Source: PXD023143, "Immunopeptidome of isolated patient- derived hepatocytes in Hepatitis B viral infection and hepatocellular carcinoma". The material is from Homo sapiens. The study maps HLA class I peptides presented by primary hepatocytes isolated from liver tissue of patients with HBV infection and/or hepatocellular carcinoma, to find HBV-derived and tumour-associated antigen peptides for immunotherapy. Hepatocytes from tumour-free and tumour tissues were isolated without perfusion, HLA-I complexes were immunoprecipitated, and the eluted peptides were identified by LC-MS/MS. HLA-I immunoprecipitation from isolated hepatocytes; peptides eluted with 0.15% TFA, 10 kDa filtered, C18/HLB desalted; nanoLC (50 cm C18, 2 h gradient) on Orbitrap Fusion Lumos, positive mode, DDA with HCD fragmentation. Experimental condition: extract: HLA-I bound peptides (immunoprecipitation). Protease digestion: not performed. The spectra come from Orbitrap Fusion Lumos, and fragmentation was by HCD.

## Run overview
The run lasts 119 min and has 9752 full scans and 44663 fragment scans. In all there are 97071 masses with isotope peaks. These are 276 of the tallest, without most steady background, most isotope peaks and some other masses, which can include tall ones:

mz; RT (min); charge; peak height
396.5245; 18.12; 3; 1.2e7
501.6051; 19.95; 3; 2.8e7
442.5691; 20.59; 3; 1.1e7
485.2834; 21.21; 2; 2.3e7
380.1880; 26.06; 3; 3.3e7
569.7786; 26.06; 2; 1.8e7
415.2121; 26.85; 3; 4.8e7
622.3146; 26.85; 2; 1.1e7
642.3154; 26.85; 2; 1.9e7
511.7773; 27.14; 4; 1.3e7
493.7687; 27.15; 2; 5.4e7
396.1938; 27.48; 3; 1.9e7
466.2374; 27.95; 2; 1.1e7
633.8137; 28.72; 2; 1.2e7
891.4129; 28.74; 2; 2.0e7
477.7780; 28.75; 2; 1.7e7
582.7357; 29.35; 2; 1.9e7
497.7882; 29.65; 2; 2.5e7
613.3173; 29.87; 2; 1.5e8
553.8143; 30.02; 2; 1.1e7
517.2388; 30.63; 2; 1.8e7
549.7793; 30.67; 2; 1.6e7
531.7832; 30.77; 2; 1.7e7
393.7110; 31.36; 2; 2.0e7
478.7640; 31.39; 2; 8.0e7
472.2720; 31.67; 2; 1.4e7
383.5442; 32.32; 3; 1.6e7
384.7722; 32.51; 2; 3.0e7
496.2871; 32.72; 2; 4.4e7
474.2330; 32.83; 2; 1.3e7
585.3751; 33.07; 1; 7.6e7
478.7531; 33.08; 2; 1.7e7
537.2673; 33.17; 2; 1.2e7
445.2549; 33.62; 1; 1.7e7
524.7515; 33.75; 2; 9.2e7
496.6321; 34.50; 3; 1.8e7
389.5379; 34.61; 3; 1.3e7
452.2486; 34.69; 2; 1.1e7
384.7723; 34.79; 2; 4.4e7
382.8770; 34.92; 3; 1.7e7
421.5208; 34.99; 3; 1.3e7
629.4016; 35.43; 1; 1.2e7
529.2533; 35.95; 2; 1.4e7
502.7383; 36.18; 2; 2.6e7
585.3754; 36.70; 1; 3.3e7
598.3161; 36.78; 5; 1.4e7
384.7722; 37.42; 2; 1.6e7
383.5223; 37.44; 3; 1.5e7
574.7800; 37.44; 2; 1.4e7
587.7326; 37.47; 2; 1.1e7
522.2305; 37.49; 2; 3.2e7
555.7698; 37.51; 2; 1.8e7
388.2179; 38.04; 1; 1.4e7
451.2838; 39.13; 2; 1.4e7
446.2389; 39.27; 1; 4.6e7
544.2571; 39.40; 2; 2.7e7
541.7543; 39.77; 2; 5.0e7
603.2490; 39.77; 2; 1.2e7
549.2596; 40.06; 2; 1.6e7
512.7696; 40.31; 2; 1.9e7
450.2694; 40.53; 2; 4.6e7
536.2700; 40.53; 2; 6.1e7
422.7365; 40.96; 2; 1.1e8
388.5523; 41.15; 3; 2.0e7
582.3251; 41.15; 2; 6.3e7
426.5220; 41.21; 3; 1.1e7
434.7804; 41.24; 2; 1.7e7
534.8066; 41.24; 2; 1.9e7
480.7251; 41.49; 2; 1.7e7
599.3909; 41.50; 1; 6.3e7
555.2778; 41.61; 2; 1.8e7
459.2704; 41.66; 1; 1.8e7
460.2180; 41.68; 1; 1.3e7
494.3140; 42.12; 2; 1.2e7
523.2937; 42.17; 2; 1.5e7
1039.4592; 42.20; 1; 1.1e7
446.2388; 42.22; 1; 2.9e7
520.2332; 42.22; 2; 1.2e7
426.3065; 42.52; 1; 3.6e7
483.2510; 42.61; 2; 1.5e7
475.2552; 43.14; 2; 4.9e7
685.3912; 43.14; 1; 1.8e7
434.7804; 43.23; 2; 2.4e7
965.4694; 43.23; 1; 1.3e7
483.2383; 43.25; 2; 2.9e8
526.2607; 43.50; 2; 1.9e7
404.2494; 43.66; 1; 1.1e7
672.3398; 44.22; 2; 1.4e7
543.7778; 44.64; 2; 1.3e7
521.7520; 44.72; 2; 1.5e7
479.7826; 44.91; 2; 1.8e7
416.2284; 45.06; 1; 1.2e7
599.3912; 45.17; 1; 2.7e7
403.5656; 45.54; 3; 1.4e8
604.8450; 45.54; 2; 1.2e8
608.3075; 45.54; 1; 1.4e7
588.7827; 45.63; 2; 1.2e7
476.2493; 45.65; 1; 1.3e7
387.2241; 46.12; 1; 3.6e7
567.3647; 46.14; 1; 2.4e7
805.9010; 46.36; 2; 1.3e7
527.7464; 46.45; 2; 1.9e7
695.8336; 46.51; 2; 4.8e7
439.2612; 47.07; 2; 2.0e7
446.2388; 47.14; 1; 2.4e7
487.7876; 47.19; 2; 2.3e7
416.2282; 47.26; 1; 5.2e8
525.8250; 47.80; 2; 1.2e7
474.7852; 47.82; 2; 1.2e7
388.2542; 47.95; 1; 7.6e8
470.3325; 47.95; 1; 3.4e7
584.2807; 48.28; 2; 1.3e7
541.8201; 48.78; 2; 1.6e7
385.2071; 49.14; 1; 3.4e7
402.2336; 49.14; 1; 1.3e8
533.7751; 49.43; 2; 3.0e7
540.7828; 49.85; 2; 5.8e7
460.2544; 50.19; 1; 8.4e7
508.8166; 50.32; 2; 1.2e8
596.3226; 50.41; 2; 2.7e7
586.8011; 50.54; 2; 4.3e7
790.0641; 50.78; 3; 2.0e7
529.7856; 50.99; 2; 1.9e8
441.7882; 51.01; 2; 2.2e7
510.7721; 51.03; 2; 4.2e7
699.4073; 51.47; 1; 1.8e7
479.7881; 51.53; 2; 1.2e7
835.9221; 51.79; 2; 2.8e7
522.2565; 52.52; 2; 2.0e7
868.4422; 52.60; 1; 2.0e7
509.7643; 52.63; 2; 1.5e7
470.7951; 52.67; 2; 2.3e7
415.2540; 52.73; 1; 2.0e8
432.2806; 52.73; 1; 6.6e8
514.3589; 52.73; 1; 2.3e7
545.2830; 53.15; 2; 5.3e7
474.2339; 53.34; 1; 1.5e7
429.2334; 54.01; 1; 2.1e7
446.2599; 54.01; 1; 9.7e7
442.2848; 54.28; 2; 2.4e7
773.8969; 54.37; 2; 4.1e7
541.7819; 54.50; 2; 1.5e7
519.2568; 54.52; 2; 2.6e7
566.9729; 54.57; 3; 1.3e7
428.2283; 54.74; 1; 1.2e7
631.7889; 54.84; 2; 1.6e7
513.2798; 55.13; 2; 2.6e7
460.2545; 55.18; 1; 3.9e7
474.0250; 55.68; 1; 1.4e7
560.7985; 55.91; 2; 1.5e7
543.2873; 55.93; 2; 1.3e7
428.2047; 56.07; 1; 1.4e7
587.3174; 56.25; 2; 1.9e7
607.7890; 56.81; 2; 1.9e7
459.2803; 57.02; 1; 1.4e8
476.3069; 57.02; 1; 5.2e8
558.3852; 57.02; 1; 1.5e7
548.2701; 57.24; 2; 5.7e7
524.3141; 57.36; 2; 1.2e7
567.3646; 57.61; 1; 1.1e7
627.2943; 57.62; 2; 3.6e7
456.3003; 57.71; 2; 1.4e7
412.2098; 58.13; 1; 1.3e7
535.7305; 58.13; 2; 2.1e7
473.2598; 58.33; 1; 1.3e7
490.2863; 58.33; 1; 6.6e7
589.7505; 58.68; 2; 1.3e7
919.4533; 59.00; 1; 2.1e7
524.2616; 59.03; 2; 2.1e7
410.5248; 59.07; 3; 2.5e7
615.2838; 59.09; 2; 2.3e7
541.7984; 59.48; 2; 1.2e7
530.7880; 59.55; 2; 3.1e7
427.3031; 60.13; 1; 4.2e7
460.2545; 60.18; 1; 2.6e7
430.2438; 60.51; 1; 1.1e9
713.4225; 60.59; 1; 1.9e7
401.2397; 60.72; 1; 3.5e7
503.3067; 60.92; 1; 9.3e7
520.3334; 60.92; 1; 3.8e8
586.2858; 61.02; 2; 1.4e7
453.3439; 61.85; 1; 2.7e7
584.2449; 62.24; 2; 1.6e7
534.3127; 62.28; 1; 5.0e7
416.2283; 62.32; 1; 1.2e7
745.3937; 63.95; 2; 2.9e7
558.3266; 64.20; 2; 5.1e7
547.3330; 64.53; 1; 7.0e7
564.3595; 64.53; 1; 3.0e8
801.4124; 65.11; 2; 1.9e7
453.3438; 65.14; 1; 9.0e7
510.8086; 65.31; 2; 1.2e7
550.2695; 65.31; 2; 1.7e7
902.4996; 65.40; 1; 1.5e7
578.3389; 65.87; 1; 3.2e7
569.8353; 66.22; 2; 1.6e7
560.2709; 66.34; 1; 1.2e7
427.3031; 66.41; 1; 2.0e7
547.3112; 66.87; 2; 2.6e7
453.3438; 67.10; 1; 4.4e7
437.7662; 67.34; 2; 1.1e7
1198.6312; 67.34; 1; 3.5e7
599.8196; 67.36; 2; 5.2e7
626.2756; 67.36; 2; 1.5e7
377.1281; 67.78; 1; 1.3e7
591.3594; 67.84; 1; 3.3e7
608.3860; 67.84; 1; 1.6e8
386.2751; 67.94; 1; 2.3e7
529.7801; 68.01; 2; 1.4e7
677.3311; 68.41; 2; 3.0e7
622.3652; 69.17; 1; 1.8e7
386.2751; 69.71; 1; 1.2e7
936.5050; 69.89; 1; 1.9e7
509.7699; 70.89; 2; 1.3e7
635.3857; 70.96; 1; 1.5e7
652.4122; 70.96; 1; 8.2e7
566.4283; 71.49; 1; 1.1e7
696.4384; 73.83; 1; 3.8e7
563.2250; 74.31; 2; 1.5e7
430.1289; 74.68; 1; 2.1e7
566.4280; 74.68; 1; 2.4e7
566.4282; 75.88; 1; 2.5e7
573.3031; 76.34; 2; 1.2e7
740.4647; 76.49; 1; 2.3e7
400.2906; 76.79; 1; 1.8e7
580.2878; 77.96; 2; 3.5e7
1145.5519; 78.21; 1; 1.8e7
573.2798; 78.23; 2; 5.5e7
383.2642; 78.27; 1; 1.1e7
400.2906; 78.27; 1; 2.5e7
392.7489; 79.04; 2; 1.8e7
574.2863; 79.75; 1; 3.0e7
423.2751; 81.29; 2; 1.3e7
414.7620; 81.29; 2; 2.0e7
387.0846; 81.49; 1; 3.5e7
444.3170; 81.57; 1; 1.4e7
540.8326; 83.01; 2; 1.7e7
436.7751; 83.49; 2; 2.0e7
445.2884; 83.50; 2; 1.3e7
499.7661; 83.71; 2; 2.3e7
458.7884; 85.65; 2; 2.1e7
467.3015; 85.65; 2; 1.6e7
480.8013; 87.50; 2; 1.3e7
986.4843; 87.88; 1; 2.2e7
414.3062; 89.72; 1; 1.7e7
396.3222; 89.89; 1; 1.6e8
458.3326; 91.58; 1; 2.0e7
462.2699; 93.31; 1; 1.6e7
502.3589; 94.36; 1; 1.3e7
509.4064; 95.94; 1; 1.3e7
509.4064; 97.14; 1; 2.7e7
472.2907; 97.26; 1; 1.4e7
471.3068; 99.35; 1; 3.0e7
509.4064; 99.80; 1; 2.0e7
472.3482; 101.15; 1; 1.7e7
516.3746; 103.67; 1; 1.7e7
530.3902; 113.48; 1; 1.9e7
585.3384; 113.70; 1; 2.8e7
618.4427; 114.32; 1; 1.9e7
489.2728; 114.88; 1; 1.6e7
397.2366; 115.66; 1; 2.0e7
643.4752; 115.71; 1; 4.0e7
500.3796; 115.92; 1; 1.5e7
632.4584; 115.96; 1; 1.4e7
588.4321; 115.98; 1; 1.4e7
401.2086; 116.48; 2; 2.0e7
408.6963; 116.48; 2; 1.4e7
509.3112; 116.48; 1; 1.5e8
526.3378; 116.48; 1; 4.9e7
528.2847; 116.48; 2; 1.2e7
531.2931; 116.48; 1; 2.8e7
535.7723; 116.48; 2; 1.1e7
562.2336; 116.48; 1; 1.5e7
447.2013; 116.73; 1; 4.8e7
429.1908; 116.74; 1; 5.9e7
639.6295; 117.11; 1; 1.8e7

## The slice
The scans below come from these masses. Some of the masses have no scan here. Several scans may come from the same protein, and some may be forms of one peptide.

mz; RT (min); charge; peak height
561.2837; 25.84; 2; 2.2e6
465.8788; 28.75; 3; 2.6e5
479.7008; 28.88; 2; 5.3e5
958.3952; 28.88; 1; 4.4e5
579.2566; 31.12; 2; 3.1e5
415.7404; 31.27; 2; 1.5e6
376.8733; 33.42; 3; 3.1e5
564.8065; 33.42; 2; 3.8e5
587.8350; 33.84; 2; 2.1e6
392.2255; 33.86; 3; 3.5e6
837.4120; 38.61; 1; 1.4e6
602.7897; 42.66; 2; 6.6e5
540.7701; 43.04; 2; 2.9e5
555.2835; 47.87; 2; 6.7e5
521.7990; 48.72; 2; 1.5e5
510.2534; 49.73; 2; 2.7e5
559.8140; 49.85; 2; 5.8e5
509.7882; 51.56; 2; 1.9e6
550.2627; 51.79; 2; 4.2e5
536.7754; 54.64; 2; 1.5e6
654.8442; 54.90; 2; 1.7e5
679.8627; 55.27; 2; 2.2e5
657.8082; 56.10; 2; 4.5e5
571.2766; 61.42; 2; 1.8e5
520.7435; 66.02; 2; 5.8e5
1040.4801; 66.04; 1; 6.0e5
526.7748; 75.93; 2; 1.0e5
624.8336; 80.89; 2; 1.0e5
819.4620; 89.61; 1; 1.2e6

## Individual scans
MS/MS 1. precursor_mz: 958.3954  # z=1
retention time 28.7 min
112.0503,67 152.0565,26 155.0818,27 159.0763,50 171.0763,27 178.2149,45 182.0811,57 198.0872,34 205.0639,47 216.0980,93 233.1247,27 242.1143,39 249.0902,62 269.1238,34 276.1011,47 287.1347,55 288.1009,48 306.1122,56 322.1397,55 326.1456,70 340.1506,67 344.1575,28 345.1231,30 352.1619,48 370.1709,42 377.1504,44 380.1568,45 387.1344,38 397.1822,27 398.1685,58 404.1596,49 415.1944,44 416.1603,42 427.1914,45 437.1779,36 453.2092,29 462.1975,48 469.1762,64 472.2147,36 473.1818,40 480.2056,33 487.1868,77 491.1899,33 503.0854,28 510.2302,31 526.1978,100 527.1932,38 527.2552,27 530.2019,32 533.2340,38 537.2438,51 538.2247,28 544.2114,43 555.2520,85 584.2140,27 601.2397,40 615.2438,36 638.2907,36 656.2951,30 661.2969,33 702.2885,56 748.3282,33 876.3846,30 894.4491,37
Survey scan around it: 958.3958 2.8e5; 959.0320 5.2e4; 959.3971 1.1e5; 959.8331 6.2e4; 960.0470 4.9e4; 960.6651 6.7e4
Putative peptide: GASQAGM[Oxidation]TGY
Certainty: 0.99
Alternative assignments: none found
Source protein: Transgelin-2 (TAGLN2, P37802) (or a close relative)
Fragment annotation: 182.0811 (y1+), 216.0980 (b3+), 269.1238 (internal-ASQ-H2O), 276.1011 (internal-AGM[Oxidation]), 287.1347 (internal-ASQ), 288.1009 (internal-GM[Oxidation]T-H2O), 306.1122 (internal-GM[Oxidation]T), 322.1397 (y3-H2O+), 340.1506 (y3+), 344.1575 (b4+), 377.1504 (internal-AGM[Oxidation]T), 397.1822 (b5-H2O+), 398.1685 (b5-NH3+), 404.1596 (internal-QAGM[Oxidation]), 415.1944 (b5+), 469.1762 (y4-H2O+), 472.2147 (b6+), 480.2056 (y5-CH4SO+), 487.1868 (y4+), 526.1978 (y5-H2O+), 544.2114 (y5+), 555.2520 (b7-CH4SO+), 601.2397 (b7-H2O+), 615.2438 (y6+), 702.2885 (b8-H2O+)

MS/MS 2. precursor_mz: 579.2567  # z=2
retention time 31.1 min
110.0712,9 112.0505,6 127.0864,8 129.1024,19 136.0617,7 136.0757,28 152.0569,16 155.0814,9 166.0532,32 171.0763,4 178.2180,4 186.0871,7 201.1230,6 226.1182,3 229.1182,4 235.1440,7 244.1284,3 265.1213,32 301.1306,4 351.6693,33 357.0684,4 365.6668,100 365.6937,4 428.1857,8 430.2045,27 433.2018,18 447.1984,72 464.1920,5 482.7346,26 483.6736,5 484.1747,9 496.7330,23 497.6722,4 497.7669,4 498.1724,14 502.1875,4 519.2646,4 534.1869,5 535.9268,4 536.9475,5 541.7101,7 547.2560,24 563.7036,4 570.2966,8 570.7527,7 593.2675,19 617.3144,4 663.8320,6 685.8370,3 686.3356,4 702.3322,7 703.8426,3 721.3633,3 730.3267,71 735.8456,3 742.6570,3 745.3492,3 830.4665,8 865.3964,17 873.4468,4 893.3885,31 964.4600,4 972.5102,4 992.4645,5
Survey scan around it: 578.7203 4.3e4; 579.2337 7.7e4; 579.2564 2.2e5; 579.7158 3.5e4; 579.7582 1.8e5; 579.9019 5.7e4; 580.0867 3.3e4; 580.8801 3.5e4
Putative peptide: SRADYHYVM[Oxidation]
Certainty: 0.98
Alternative assignments: none found
Source protein: Protein prune homolog 2 (PRUNE2, Q8WUY3)
Fragment annotation: 110.0712 (Imm-H), 136.0757 (Imm-Y), 166.0532 (y1+), 201.1230 (y2-CH4SO+), 265.1213 (y2+), 301.1306 (internal-YH), 365.6668 (b6++), 428.1857 (y3+), 430.2045 (b4+), 447.1984 (b7++), 464.1920 (internal-YHY), 496.7330 (b8++), 547.2560 (p-CH4SO++), 593.2675 (b5+), 702.3322 (a6+), 730.3267 (b6+), 865.3964 (a7+), 893.3885 (b7+), 964.4600 (a8+), 992.4645 (b8+)

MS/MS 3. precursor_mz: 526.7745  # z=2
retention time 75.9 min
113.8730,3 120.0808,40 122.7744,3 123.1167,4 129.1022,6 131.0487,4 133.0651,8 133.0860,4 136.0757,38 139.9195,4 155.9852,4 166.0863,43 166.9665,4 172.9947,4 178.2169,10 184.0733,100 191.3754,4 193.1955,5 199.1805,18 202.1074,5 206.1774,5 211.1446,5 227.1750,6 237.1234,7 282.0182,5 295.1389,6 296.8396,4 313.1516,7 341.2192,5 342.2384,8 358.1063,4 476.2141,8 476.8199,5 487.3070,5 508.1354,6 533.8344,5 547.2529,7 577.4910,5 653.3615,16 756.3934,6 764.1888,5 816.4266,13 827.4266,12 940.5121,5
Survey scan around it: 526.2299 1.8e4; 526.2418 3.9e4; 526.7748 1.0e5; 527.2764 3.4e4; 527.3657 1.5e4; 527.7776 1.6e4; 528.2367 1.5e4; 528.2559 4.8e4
Putative peptide: ILNPTNYAF
Certainty: 0.90
Alternative assignments: none found
Source protein: MAP kinase-activating death domain protein (MADD, Q8WXG6)
Fragment annotation: 120.0808 (Imm-F), 136.0757 (Imm-Y), 166.0863 (y1+), 199.1805 (a2+), 227.1750 (b2+), 237.1234 (y2+), 295.1389 (internal-NPT-H2O), 313.1516 (internal-NPT), 341.2192 (b3+), 476.2141 (internal-PTNY), 547.2529 (internal-PTNYA), 653.3615 (b6+), 816.4266 (b7+)

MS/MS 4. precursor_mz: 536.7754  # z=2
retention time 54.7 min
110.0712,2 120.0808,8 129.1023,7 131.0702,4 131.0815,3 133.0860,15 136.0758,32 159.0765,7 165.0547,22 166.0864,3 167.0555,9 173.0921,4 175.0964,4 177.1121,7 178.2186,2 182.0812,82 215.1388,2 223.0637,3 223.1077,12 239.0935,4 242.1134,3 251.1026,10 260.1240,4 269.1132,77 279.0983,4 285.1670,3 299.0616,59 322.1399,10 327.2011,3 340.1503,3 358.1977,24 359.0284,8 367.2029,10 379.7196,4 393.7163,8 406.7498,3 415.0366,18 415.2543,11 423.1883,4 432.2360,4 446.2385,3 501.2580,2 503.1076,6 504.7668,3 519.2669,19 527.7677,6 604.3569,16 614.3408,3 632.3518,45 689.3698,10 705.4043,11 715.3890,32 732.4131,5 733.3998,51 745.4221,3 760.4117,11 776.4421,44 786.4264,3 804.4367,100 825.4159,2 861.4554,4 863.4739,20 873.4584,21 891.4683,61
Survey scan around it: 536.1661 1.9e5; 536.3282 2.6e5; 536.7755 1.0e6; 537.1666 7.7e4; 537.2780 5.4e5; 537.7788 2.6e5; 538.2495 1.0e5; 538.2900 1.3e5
Putative peptide: RQFSITASY
Certainty: 0.99
Alternative assignments: none found
Source protein: Solute carrier organic anion transporter family member 2B1 (SLCO2B1, O94956)
Fragment annotation: 120.0808 (Imm-F), 131.0815 (internal-AS-CO), 136.0758 (Imm-Y), 159.0765 (internal-AS), 173.0921 (internal-TA), 182.0812 (y1+), 215.1388 (internal-IT), 242.1134 (internal-TAS-H2O), 251.1026 (y2-H2O+), 260.1240 (internal-TAS), 269.1132 (y2+), 285.1670 (b2+), 322.1399 (y3-H2O+), 340.1503 (y3+), 358.1977 (b6-H2O++), 367.2029 (b6++), 393.7163 (b7-H2O++), 423.1883 (y4-H2O+), 432.2360 (b3+), 446.2385 (b8++), 501.2580 (b4-H2O+), 519.2669 (b4+), 527.7677 (p-H2O++), 604.3569 (a5+), 614.3408 (b5-H2O+), 632.3518 (b5+), 705.4043 (a6+), 715.3890 (b6-H2O+), 733.3998 (b6+), 776.4421 (a7+), 786.4264 (b7-H2O+), 804.4367 (b7+), 863.4739 (a8+), 873.4584 (b8-H2O+), 891.4683 (b8+)

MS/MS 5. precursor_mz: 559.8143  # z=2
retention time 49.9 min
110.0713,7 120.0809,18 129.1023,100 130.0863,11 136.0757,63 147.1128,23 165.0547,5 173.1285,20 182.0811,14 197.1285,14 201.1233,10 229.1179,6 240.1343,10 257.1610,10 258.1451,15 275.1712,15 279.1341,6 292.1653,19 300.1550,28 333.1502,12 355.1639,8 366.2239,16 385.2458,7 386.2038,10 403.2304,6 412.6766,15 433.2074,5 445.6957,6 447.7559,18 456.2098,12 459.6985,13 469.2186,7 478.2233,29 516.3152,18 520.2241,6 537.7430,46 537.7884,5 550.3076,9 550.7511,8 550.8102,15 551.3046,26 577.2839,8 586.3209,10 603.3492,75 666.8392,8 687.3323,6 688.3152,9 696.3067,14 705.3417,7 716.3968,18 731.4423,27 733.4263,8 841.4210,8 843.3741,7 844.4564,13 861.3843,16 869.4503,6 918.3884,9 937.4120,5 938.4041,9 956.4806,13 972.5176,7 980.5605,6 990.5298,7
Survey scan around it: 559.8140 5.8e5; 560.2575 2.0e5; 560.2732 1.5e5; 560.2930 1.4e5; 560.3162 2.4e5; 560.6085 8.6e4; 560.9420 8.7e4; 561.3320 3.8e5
Putative peptide: [Gln->pyro-Glu]-QLYKSLQQK
Certainty: 0.99
Alternative assignments: none found
Source protein: Apolipoprotein L6 (APOL6, Q9BWW8)
Fragment annotation: 129.1023 (y1-H2O+), 130.0863 (y1-NH3+), 136.0757 (Imm-Y), 147.1128 (y1+), 173.1285 (internal-SL-CO), 197.1285 (a2+), 201.1233 (internal-SL), 257.1610 (y2-H2O+), 258.1451 (y2-NH3+), 275.1712 (y2+), 292.1653 (internal-YK), 366.2239 (y6++), 386.2038 (y3-NH3+), 403.2304 (y3+), 447.7559 (y7++), 516.3152 (y4+), 550.8102 (p-H2O++), 551.3046 (p-NH3++), 586.3209 (y5-NH3+), 603.3492 (y5+), 716.3968 (b6+), 731.4423 (y6+), 844.4564 (b7+), 972.5176 (b8+)

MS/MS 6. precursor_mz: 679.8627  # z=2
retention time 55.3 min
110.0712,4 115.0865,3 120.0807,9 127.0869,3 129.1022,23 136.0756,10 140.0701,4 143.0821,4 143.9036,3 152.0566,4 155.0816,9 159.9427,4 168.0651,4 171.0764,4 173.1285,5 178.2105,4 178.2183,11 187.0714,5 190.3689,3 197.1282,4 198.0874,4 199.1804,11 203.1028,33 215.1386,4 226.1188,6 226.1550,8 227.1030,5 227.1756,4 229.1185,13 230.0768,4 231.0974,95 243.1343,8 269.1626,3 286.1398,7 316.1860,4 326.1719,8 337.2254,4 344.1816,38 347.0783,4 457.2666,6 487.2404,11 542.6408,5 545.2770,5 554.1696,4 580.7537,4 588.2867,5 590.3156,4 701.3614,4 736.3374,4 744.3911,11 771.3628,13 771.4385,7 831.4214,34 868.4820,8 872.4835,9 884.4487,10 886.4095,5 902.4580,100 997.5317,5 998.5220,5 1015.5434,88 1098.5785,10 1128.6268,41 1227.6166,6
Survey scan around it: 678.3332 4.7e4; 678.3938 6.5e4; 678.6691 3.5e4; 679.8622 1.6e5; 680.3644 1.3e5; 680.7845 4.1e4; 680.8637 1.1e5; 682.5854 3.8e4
Putative peptide: TEIIASRTPEEL
Certainty: 0.99
Alternative assignments: none found
Source protein: Annexin A5 (ANXA5, P08758)
Fragment annotation: 199.1804 (internal-II-CO), 203.1028 (a2+), 227.1030 (internal-PE), 227.1756 (internal-II), 231.0974 (b2+), 243.1343 (y2-H2O+), 316.1860 (a3+), 326.1719 (b3-H2O+), 344.1816 (b3+), 457.2666 (b4+), 487.2404 (y4+), 588.2867 (y5+), 744.3911 (y6+), 771.4385 (b7+), 831.4214 (y7+), 872.4835 (b8+), 884.4487 (y8-H2O+), 902.4580 (y8+), 997.5317 (y9-H2O+), 998.5220 (y9-NH3+), 1015.5434 (y9+), 1098.5785 (b10+), 1128.6268 (y10+), 1227.6166 (b11+)

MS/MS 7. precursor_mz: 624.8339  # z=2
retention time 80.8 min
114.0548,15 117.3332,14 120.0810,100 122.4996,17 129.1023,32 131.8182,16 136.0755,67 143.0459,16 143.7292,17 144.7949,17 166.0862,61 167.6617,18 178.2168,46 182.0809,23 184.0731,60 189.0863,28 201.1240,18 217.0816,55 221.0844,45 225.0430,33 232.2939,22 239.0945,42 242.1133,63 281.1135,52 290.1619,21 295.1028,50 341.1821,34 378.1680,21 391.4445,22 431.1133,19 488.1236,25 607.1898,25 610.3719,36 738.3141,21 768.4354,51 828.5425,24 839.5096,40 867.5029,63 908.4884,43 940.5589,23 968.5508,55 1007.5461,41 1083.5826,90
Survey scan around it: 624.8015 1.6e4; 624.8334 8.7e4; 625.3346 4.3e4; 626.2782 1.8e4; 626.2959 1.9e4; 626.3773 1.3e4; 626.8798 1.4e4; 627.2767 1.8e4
Putative peptide: [Acetyl]-AQVLRGTVTDF
Certainty: 0.99
Alternative assignments: none found
Source protein: Annexin A5 (ANXA5, P08758)
Fragment annotation: 114.0548 (b1+), 120.0810 (Imm-F), 166.0862 (y1+), 189.0863 (internal-TD-CO), 201.1240 (internal-TV), 217.0816 (internal-TD), 242.1133 (b2+), 281.1135 (y2+), 341.1821 (b3+), 610.3719 (b5+), 768.4354 (b7+), 839.5096 (a8+), 867.5029 (b8+), 908.4884 (y8+), 940.5589 (a9+), 968.5508 (b9+), 1007.5461 (y9+), 1083.5826 (b10+)

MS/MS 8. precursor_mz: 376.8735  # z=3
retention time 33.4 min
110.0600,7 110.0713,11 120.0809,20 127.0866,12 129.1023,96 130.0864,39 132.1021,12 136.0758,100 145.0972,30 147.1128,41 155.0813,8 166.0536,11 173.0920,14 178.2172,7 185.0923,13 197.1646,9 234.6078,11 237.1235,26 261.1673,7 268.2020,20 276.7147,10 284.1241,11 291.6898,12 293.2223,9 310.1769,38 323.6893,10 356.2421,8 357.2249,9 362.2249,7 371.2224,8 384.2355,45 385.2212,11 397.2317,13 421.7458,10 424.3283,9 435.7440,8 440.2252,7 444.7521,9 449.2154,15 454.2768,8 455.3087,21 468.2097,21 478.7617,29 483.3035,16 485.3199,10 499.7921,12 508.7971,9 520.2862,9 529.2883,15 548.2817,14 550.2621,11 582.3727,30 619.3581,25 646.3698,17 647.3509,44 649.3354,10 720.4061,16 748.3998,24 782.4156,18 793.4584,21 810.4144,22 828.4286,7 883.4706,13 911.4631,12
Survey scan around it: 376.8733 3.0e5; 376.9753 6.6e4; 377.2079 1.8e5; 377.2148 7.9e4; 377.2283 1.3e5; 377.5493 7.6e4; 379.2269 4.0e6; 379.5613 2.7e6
Putative peptide: ATYERVVYK
Certainty: 0.99
Alternative assignments: none found
Source protein: Ribonuclease P protein subunit p14 (RPP14, O95059)
Fragment annotation: 129.1023 (y1-H2O+), 130.0864 (y1-NH3+), 136.0758 (Imm-Y), 145.0972 (a2+), 147.1128 (y1+), 155.0813 (b2-H2O+), 173.0920 (b2+), 310.1769 (y2+), 385.2212 (internal-ERV), 397.2317 (y6++), 449.2154 (internal-YER), 478.7617 (y7++), 520.2862 (y8-H2O++), 529.2883 (y8++), 548.2817 (internal-YERV), 550.2621 (internal-TYER), 793.4584 (y6+)

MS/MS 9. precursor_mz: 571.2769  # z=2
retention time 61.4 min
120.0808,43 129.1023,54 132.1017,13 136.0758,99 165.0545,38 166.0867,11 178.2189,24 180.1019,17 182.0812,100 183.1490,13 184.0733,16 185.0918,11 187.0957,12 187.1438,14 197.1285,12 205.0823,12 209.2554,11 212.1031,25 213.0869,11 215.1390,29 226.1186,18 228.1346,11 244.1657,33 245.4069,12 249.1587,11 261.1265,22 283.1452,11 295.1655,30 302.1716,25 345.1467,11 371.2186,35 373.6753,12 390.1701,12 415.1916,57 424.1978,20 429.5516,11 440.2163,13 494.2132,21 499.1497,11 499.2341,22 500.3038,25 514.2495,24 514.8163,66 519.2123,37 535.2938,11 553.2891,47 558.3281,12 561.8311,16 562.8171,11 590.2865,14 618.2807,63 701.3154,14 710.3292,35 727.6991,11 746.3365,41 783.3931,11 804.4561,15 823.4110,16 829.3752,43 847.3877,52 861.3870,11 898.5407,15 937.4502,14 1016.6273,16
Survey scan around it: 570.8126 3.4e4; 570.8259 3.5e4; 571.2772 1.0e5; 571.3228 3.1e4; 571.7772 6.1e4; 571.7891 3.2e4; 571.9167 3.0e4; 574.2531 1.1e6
Putative peptide: LM[Oxidation]EEVQTLY
Certainty: 0.99
Alternative assignments: none found
Source protein: Influenza virus NS1A-binding protein (IVNS1ABP, Q9Y6Y0)
Fragment annotation: 136.0758 (Imm-Y), 182.0812 (y1+), 197.1285 (b2-CH4SO+), 261.1265 (b2+), 295.1655 (y2+), 390.1701 (b3+), 519.2123 (b4+), 590.2865 (a5+), 618.2807 (b5+), 746.3365 (b6+), 783.3931 (b7-CH4SO+), 829.3752 (b7-H2O+), 847.3877 (b7+)

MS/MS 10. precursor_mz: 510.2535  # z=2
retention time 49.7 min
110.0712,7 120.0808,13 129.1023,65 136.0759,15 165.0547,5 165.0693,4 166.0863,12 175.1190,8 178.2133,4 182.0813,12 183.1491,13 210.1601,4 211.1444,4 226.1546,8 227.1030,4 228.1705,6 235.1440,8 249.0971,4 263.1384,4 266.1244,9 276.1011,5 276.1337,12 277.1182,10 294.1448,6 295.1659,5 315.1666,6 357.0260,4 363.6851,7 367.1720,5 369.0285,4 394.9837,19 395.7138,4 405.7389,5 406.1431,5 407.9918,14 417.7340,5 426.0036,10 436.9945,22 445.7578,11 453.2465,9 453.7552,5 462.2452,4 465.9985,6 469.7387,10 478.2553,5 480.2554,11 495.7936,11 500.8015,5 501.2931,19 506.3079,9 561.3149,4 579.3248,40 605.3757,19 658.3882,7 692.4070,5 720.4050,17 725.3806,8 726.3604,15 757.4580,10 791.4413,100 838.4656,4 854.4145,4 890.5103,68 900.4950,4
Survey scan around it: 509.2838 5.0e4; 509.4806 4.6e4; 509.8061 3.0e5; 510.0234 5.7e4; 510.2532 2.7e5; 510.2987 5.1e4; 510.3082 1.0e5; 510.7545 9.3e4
Putative peptide: HQTIVM[Oxidation]QF
Certainty: 0.99
Alternative assignments: none found
Source protein: Hsp90 co-chaperone Cdc37 (CDC37, Q16543)
Fragment annotation: 110.0712 (Imm-H), 120.0808 (Imm-F), 166.0863 (y1+), 249.0971 (b2-NH3+), 266.1244 (b2+), 276.1337 (y2-H2O+), 277.1182 (y2-NH3+), 294.1448 (y2+), 363.6851 (b6++), 367.1720 (b3+), 462.2452 (b4-H2O+), 478.2553 (p-CH4SO++), 480.2554 (b4+), 561.3149 (b5-H2O+), 579.3248 (b5+), 726.3604 (b6+), 854.4145 (b7+)
Probable second peptide in the scan: KVADVFLAR, 2+, precursor 509.81. Ions: 175.1190 (y1+), 228.1705 (b2+), 506.3079 (y4+), 605.3757 (y5+), 720.4050 (y6+), 791.4413 (y7+), 890.5103 (y8+)

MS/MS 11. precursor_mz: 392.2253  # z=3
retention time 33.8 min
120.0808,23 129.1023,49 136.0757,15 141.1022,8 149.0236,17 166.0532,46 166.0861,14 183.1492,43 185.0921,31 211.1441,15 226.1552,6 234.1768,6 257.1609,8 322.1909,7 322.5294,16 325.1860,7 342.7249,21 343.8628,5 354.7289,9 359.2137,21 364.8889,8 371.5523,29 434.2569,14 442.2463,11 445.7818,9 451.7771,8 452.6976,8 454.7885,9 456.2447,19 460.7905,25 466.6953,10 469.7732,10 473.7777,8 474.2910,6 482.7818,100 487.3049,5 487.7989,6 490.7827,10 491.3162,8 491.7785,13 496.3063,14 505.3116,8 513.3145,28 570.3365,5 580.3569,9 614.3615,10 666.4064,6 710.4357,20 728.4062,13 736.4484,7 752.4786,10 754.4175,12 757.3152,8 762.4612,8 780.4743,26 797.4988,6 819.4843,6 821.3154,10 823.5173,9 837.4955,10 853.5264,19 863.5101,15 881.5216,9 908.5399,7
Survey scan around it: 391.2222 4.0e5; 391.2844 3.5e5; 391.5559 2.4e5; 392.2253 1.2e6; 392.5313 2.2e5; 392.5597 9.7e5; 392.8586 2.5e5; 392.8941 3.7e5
Putative peptide: KPINVRVTTM[Oxidation]
Certainty: 0.90
Alternative assignments: none found
Source protein: Ezrin (EZR, P15311) (or a close relative)
Fragment annotation: 166.0532 (y1+), 226.1552 (b2+), 354.7289 (b6++), 445.7818 (b8-H2O++), 454.7885 (b8++), 496.3063 (b9-H2O++), 505.3116 (b9++)

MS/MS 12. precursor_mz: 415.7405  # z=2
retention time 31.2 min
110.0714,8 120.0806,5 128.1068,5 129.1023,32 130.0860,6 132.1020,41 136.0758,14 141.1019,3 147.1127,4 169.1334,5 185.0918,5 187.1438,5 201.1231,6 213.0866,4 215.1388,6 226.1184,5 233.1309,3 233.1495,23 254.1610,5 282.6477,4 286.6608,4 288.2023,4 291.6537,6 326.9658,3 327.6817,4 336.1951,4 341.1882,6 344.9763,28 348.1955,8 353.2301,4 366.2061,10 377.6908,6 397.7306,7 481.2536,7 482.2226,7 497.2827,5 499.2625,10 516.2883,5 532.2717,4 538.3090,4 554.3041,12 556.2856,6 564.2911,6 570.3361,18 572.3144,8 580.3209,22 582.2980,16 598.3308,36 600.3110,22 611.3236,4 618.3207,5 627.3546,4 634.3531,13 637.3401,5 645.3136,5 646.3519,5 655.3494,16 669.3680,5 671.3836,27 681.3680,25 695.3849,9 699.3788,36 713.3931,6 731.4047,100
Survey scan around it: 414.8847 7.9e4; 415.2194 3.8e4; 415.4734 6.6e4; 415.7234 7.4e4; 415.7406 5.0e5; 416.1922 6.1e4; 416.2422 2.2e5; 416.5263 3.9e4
Putative peptide: VPRSGTTL
Certainty: 0.99
Alternative assignments: none found
Source protein: Protein-tyrosine sulfotransferase 1 (TPST1, O60507) (or a close relative)
Fragment annotation: 132.1020 (y1+), 169.1334 (a2+), 215.1388 (y2-H2O+), 233.1495 (y2+), 254.1610 (internal-PR), 341.1882 (b7-H2O++), 353.2301 (b3+), 366.2061 (y7++), 497.2827 (b5+), 499.2625 (internal-PRSGT), 570.3361 (a6+), 580.3209 (b6-H2O+), 598.3308 (b6+), 600.3110 (internal-PRSGTT), 634.3531 (y6+), 671.3836 (a7+), 681.3680 (b7-H2O+), 699.3788 (b7+), 713.3931 (y7-H2O+), 731.4047 (y7+)

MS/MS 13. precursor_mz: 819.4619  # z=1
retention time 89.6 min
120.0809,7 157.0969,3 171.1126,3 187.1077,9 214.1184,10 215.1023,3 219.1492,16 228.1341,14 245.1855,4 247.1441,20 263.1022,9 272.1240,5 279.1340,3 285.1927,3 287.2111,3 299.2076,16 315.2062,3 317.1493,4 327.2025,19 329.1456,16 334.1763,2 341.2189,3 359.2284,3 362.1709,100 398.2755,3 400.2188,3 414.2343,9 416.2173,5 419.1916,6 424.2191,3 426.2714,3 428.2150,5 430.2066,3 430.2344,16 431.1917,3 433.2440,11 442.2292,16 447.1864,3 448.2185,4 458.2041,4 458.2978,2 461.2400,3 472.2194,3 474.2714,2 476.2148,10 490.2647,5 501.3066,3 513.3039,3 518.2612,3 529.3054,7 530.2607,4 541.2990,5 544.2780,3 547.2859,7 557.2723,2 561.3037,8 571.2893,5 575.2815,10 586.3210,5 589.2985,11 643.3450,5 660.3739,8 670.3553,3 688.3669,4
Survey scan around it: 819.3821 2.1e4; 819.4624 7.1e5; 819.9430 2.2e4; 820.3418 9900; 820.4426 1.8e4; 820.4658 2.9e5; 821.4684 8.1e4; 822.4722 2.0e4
Putative peptide: VFDVGGLL
Certainty: 0.99
Alternative assignments: none found
Source protein: Formin-like protein 3 (FMNL3, Q8IVF7)
Fragment annotation: 120.0809 (Imm-F), 214.1184 (internal-VGG), 219.1492 (a2+), 228.1341 (internal-GGL), 245.1855 (y2+), 247.1441 (b2+), 272.1240 (internal-DVG), 327.2025 (internal-VGGL), 329.1456 (internal-DVGG), 334.1763 (a3+), 341.2189 (y4-H2O+), 359.2284 (y4+), 362.1709 (b3+), 419.1916 (internal-FDVG), 433.2440 (a4+), 458.2978 (y5+), 461.2400 (b4+), 490.2647 (a5+), 518.2612 (b5+), 547.2859 (a6+), 557.2723 (b6-H2O+), 575.2815 (b6+), 660.3739 (a7+), 670.3553 (b7-H2O+), 688.3669 (b7+)

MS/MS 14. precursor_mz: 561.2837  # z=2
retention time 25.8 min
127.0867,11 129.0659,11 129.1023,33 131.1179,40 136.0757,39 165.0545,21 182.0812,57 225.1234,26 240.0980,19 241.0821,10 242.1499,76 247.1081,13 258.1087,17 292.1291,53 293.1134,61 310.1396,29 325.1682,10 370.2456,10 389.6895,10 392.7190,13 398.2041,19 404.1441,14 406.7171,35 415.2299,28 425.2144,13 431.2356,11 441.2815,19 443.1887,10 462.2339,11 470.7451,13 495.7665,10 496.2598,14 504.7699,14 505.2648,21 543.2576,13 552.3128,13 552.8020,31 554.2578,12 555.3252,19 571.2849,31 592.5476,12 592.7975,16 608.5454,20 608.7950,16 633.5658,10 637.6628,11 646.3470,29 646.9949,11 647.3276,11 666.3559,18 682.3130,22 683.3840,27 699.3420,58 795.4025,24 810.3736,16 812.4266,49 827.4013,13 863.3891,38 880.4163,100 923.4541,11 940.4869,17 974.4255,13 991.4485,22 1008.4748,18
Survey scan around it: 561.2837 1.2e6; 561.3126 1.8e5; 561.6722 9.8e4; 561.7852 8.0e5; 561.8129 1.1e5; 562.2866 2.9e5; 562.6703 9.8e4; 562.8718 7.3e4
Putative peptide: LQKANQEQY
Certainty: 0.99
Alternative assignments: none found
Source protein: Mortality factor 4-like protein 1 (MORF4L1, Q9UBU8)
Fragment annotation: 136.0757 (Imm-Y), 182.0812 (y1+), 225.1234 (b2-NH3+), 240.0980 (internal-QE-H2O), 242.1499 (b2+), 258.1087 (internal-QE), 292.1291 (y2-H2O+), 293.1134 (y2-NH3+), 310.1396 (y2+), 370.2456 (b3+), 398.2041 (b7-NH3++), 406.7171 (b7++), 441.2815 (b4+), 443.1887 (internal-ANQE), 462.2339 (b8-NH3++), 470.7451 (b8++), 555.3252 (b5+), 666.3559 (b6-NH3+), 683.3840 (b6+), 795.4025 (b7-NH3+), 812.4266 (b7+), 863.3891 (y7-NH3+), 880.4163 (y7+), 923.4541 (b8-NH3+), 940.4869 (b8+), 991.4485 (y8-NH3+), 1008.4748 (y8+)

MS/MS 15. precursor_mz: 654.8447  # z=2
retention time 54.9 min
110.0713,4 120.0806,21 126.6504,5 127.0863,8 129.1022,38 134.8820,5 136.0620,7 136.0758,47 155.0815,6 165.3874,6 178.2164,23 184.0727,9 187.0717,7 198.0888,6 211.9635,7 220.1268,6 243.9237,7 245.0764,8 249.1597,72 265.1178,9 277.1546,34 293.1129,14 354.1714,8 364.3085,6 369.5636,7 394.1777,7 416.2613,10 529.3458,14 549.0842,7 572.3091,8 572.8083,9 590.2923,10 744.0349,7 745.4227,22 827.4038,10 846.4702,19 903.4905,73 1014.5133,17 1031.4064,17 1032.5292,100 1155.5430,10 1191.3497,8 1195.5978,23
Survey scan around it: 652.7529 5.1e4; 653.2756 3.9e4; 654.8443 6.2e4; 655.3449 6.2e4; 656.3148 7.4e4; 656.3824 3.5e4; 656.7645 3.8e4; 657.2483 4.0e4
Putative peptide: IYEGTSEIQRL
Certainty: 0.99
Alternative assignments: none found
Source protein: Short-chain specific acyl-CoA dehydrogenase, mitochondrial (ACADS, P16219)
Fragment annotation: 136.0758 (Imm-Y), 187.0717 (internal-EG), 249.1597 (a2+), 265.1178 (internal-YE-CO), 277.1546 (b2+), 293.1129 (internal-YE), 416.2613 (y3+), 529.3458 (y4+), 745.4227 (y6+), 846.4702 (y7+), 903.4905 (y8+), 1014.5133 (y9-H2O+), 1032.5292 (y9+), 1195.5978 (y10+)

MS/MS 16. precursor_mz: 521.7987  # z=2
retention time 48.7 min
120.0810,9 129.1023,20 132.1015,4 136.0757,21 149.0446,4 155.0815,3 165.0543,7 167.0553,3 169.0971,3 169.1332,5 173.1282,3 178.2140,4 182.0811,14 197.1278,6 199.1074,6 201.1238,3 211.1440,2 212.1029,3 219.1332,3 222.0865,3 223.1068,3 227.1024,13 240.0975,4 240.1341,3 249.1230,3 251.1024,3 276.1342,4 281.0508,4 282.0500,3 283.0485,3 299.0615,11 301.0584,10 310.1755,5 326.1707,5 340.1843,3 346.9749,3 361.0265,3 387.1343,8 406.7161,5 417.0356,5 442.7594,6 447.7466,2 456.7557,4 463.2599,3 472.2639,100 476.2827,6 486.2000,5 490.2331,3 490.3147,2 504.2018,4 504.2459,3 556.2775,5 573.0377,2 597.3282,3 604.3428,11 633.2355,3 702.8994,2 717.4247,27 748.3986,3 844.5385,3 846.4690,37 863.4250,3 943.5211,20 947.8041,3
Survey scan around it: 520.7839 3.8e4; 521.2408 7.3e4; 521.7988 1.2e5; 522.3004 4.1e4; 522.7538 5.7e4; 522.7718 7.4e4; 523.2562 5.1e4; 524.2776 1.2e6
Putative peptide: VPEIQRTSL
Certainty: 0.99
Alternative assignments: none found
Source protein: Pre-mRNA-splicing factor ATP-dependent RNA helicase DHX16 (DHX16, O60231)
Fragment annotation: 132.1015 (y1+), 169.1332 (a2+), 197.1278 (b2+), 199.1074 (internal-PE-CO), 201.1238 (y2-H2O+), 219.1332 (y2+), 227.1024 (internal-PE), 326.1707 (b3+), 340.1843 (internal-PEI), 463.2599 (y8-H2O++), 472.2639 (y8++), 476.2827 (y4+), 604.3428 (y5+), 717.4247 (y6+), 846.4690 (y7+), 943.5211 (y8+)

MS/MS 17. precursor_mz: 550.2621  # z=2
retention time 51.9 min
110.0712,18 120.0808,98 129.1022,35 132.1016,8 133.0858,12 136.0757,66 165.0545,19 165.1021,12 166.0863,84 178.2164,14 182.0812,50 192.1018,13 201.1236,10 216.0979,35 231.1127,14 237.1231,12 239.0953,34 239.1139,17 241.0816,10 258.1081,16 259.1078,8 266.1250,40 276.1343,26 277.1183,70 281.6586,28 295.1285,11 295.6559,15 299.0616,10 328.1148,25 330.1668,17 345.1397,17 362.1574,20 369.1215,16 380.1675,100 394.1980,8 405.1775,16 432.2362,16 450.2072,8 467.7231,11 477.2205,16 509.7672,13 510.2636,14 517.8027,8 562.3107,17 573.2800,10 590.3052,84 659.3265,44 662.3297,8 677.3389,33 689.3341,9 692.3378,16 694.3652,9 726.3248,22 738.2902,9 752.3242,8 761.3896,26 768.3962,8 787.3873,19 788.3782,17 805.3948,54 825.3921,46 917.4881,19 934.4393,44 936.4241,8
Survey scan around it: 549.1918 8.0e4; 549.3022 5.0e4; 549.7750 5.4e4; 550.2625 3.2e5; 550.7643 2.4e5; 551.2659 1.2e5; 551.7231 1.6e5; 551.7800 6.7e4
Putative peptide: HQNPLSQEF
Certainty: 0.99
Alternative assignments: none found
Source protein: UDP-glucuronosyltransferase 1A1 (UGT1A1, P22309)
Fragment annotation: 110.0712 (Imm-H), 120.0808 (Imm-F), 166.0863 (y1+), 201.1236 (internal-LS), 216.0979 (internal-SQ), 239.1139 (b4++), 258.1081 (internal-QE), 266.1250 (b2+), 277.1183 (y2-H2O+), 295.1285 (y2+), 295.6559 (b5++), 330.1668 (b6-H2O++), 345.1397 (internal-SQE), 362.1574 (b3-H2O+), 380.1675 (b3+), 394.1980 (b7-H2O++), 405.1775 (y3-H2O+), 467.7231 (b8++), 477.2205 (b4+), 562.3107 (a5+), 573.2800 (b5-NH3+), 590.3052 (b5+), 659.3265 (b6-H2O+), 677.3389 (b6+), 787.3873 (b7-H2O+), 805.3948 (b7+), 934.4393 (b8+)

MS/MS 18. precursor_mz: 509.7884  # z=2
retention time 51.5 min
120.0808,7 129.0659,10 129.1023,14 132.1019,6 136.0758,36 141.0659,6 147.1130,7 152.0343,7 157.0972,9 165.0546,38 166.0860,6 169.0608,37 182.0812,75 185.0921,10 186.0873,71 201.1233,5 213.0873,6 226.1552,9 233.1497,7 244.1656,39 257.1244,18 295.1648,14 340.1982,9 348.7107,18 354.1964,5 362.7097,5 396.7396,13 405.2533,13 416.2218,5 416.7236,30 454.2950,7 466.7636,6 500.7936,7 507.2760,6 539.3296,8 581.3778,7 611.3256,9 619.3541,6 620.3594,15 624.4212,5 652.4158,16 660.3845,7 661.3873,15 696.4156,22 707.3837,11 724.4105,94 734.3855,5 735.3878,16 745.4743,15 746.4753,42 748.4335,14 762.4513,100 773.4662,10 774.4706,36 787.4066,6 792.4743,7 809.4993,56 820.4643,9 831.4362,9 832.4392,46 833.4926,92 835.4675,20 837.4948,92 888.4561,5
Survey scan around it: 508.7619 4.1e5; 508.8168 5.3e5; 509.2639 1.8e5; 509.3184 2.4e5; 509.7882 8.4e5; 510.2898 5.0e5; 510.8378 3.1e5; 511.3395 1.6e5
Putative peptide: GQAPRTLIY
Certainty: 0.99
Alternative assignments: none found
Source protein: Immunoglobulin lambda variable 7-46 (IGLV7-46, A0A075B6I9) (or a close relative)
Fragment annotation: 136.0758 (Imm-Y), 169.0608 (b2-NH3+), 182.0812 (y1+), 186.0873 (b2+), 257.1244 (b3+), 295.1648 (y2+), 354.1964 (b7-NH3++), 362.7097 (b7++), 581.3778 (internal-PRTLI), 611.3256 (b6+), 696.4156 (a7+), 707.3837 (b7-NH3+), 724.4105 (b7+), 762.4513 (y6+), 809.4993 (a8+), 820.4643 (b8-NH3+), 833.4926 (y7+), 837.4948 (b8+)

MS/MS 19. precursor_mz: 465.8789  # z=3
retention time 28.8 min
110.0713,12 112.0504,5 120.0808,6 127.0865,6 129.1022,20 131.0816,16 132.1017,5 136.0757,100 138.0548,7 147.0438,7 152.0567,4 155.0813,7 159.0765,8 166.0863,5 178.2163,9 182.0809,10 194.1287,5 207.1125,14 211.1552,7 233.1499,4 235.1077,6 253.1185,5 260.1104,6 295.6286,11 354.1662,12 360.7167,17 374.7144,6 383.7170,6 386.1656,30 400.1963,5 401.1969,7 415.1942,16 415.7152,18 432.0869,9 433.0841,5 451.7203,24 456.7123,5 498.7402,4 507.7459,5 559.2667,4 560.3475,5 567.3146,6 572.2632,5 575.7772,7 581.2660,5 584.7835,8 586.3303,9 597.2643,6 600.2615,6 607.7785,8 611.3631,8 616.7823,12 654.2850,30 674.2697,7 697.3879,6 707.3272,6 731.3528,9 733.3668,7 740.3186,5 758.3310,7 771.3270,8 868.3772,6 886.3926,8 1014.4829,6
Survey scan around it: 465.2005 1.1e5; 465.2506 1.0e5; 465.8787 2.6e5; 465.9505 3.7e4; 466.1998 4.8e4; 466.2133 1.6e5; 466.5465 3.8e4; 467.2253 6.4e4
Putative peptide: YAM[Oxidation]KGAGTDDHTL
Certainty: 0.99
Alternative assignments: none found
Source protein: Annexin A5 (ANXA5, P08758)
Fragment annotation: 110.0713 (Imm-H), 132.1017 (y1+), 136.0757 (Imm-Y), 207.1125 (a2+), 233.1499 (y2+), 235.1077 (b2+), 498.7402 (y10-H2O++), 507.7459 (y10++), 572.2632 (y11-H2O++), 581.2660 (y11++), 584.7835 (y12-CH4SO++), 600.2615 (y5+), 607.7785 (y12-H2O++), 616.7823 (y12++), 740.3186 (y7-H2O+), 758.3310 (y7+), 868.3772 (y9-H2O+), 886.3926 (y9+), 1014.4829 (y10+)

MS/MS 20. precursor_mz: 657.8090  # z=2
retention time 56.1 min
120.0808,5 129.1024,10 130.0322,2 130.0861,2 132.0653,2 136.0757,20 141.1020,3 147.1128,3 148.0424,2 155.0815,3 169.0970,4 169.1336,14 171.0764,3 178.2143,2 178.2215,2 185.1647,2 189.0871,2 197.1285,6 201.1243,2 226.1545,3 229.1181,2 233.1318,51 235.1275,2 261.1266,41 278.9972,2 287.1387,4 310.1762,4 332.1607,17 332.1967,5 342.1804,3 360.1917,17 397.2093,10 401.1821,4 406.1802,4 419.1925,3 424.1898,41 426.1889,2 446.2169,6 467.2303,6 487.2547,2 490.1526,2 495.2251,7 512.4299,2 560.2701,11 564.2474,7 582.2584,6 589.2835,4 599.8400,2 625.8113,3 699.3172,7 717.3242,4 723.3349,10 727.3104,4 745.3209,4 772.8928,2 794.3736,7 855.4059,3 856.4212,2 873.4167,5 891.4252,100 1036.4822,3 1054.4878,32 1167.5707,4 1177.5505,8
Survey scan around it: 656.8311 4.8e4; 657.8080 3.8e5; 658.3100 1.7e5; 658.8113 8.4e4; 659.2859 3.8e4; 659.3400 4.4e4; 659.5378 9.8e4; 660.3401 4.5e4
Putative peptide: M[Oxidation]LYPAYYSYK
Certainty: 0.99
Alternative assignments: none found
Source protein: Receptor expression-enhancing protein 3 (REEP3, Q6NUK4)
Fragment annotation: 129.1024 (y1-H2O+), 130.0861 (y1-NH3+), 136.0757 (Imm-Y), 141.1020 (internal-PA-CO), 147.1128 (y1+), 169.0970 (internal-PA), 197.1285 (b2-CH4SO+), 233.1318 (a2+), 261.1266 (b2+), 310.1762 (y2+), 332.1607 (internal-YPA), 360.1917 (b3-CH4SO+), 397.2093 (y3+), 406.1802 (b3-H2O+), 424.1898 (b3+), 446.2169 (y7++), 495.2251 (internal-YPAY), 560.2701 (y4+), 582.2584 (internal-PAYYS), 625.8113 (p-CH4SO++), 723.3349 (y5+), 745.3209 (internal-PAYYSY), 794.3736 (y6+), 873.4167 (y7-H2O+), 891.4252 (y7+), 1036.4822 (y8-H2O+), 1054.4878 (y8+), 1167.5707 (y9+)

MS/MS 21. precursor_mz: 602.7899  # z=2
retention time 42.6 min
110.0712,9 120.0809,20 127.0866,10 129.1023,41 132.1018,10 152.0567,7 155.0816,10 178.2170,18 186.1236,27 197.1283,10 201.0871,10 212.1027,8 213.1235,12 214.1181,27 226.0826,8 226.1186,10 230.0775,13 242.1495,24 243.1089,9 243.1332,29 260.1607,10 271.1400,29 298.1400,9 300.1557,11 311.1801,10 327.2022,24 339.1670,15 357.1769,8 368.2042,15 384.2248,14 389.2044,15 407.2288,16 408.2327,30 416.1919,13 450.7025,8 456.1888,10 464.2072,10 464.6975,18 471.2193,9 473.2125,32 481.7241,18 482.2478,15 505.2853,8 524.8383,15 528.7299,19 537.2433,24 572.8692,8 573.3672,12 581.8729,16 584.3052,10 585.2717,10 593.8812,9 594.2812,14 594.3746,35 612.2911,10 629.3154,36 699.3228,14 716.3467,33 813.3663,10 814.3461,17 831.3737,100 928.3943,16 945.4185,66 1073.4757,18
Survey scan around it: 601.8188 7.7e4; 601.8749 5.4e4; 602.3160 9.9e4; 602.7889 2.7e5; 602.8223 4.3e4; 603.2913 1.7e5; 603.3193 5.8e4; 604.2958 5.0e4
Putative peptide: NPRNFSDNQL
Certainty: 0.99
Alternative assignments: none found
Source protein: Transgelin-2 (TAGLN2, P37802)
Fragment annotation: 120.0809 (Imm-F), 132.1018 (y1+), 212.1027 (b2+), 230.0775 (internal-DN), 242.1495 (y2-H2O+), 243.1089 (internal-NQ), 243.1332 (y2-NH3+), 260.1607 (y2+), 357.1769 (y3-NH3+), 368.2042 (b3+), 416.1919 (b7++), 464.2072 (b8-H2O++), 464.6975 (b8-NH3++), 471.2193 (y4-H2O+), 473.2125 (b8++), 482.2478 (b4+), 528.7299 (b9-NH3++), 537.2433 (b9++), 594.2812 (p-NH3++), 612.2911 (b5-NH3+), 629.3154 (b5+), 699.3228 (b6-NH3+), 716.3467 (b6+), 813.3663 (b7-H2O+), 814.3461 (b7-NH3+), 831.3737 (b7+), 928.3943 (b8-NH3+), 945.4185 (b8+), 1073.4757 (b9+)

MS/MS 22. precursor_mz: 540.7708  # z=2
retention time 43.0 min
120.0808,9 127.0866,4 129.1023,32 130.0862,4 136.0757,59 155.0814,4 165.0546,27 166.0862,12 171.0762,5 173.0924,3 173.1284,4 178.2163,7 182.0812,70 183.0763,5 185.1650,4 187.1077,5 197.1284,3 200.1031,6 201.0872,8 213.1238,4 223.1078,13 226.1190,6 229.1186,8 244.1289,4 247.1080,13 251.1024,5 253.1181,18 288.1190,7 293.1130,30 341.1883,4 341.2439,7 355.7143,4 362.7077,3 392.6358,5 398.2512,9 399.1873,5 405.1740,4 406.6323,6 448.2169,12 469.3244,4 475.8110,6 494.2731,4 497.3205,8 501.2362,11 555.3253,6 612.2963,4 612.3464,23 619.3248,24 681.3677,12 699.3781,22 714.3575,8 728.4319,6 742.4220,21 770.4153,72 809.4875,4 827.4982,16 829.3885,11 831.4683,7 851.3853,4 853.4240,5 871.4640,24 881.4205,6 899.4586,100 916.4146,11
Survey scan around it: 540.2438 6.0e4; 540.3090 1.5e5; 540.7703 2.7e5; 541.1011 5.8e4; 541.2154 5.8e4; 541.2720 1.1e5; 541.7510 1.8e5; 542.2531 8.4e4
Putative peptide: unassigned

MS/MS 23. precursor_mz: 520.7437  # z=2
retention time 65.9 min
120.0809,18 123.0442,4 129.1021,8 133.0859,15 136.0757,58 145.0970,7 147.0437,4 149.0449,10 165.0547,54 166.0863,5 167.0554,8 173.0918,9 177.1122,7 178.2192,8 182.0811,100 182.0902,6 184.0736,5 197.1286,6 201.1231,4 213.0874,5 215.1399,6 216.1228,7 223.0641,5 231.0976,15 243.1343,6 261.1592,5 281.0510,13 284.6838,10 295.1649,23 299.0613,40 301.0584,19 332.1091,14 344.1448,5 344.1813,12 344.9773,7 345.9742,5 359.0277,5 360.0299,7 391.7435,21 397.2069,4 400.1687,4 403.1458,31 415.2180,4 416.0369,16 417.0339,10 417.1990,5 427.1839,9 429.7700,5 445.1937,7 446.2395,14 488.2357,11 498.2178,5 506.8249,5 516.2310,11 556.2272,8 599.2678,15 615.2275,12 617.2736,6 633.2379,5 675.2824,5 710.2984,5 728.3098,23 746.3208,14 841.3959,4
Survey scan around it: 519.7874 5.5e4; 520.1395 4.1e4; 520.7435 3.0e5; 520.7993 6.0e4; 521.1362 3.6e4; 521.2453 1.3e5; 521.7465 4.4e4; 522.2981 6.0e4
Putative peptide: ATDDITELY
Certainty: 0.99
Alternative assignments: none found
Source protein: Interferon-related developmental regulator 1 (IFRD1, O00458)
Fragment annotation: 136.0757 (Imm-Y), 145.0970 (a2+), 173.0918 (b2+), 182.0811 (y1+), 295.1649 (y2+), 332.1091 (internal-TDD), 344.1448 (internal-DDI), 344.1813 (internal-ITE), 403.1458 (b4+), 445.1937 (internal-TDDI), 488.2357 (a5+), 498.2178 (b5-H2O+), 516.2310 (b5+), 599.2678 (b6-H2O+), 617.2736 (b6+), 728.3098 (b7-H2O+), 746.3208 (b7+), 841.3959 (b8-H2O+)

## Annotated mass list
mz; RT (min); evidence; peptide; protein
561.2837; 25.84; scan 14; LQKANQEQY; MORF4L1
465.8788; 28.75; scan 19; YAM[Oxidation]KGAGTDDHTL; ANXA5
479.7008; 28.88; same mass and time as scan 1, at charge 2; GASQAGM[Oxidation]TGY; TAGLN2 (or a close relative)
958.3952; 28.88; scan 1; GASQAGM[Oxidation]TGY; TAGLN2 (or a close relative)
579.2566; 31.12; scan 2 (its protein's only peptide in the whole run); SRADYHYVM[Oxidation]; PRUNE2 (rests on one peptide)
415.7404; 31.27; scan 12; VPRSGTTL; TPST1 (or a close relative)
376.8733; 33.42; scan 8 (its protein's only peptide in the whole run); ATYERVVYK; RPP14 (rests on one peptide)
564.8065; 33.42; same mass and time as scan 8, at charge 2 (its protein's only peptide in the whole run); ATYERVVYK; RPP14 (rests on one peptide)
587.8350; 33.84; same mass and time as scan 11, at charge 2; KPINVRVTTM[Oxidation]; EZR (or a close relative)
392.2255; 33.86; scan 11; KPINVRVTTM[Oxidation]; EZR (or a close relative)
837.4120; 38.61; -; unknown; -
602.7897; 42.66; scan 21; NPRNFSDNQL; TAGLN2
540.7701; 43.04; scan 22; unknown; -
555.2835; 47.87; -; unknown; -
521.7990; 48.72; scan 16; VPEIQRTSL; DHX16
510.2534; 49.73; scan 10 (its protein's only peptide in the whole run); HQTIVM[Oxidation]QF; CDC37 (rests on one peptide)
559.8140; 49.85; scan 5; [Gln->pyro-Glu]-QLYKSLQQK; APOL6
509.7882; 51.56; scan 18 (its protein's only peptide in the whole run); GQAPRTLIY; IGLV7-46 (or a close relative) (rests on one peptide)
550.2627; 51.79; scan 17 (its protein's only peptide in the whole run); HQNPLSQEF; UGT1A1 (rests on one peptide)
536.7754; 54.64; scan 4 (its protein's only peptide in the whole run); RQFSITASY; SLCO2B1 (rests on one peptide)
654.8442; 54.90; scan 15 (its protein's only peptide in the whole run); IYEGTSEIQRL; ACADS (rests on one peptide)
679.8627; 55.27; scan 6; TEIIASRTPEEL; ANXA5
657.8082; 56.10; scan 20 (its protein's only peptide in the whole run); M[Oxidation]LYPAYYSYK; REEP3 (rests on one peptide)
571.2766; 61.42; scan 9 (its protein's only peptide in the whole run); LM[Oxidation]EEVQTLY; IVNS1ABP (rests on one peptide)
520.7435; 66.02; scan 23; ATDDITELY; IFRD1
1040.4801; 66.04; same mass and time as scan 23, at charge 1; ATDDITELY; IFRD1
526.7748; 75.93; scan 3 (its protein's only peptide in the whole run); ILNPTNYAF; MADD (rests on one peptide)
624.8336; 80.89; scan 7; [Acetyl]-AQVLRGTVTDF; ANXA5
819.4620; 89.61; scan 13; VFDVGGLL; FMNL3

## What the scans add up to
- Scans 1 and 21: 2 peptides of Transgelin-2 (TAGLN2, P37802). These scans cover residues 158-167 and 183-192 of its 199 residues. 1 of the peptides could also come from a close relative.
- Scans 6, 7 and 19: 3 peptides of Annexin A5 (ANXA5, P08758). These scans cover residues 2-12, 111-122 and 257-269 of its 320 residues.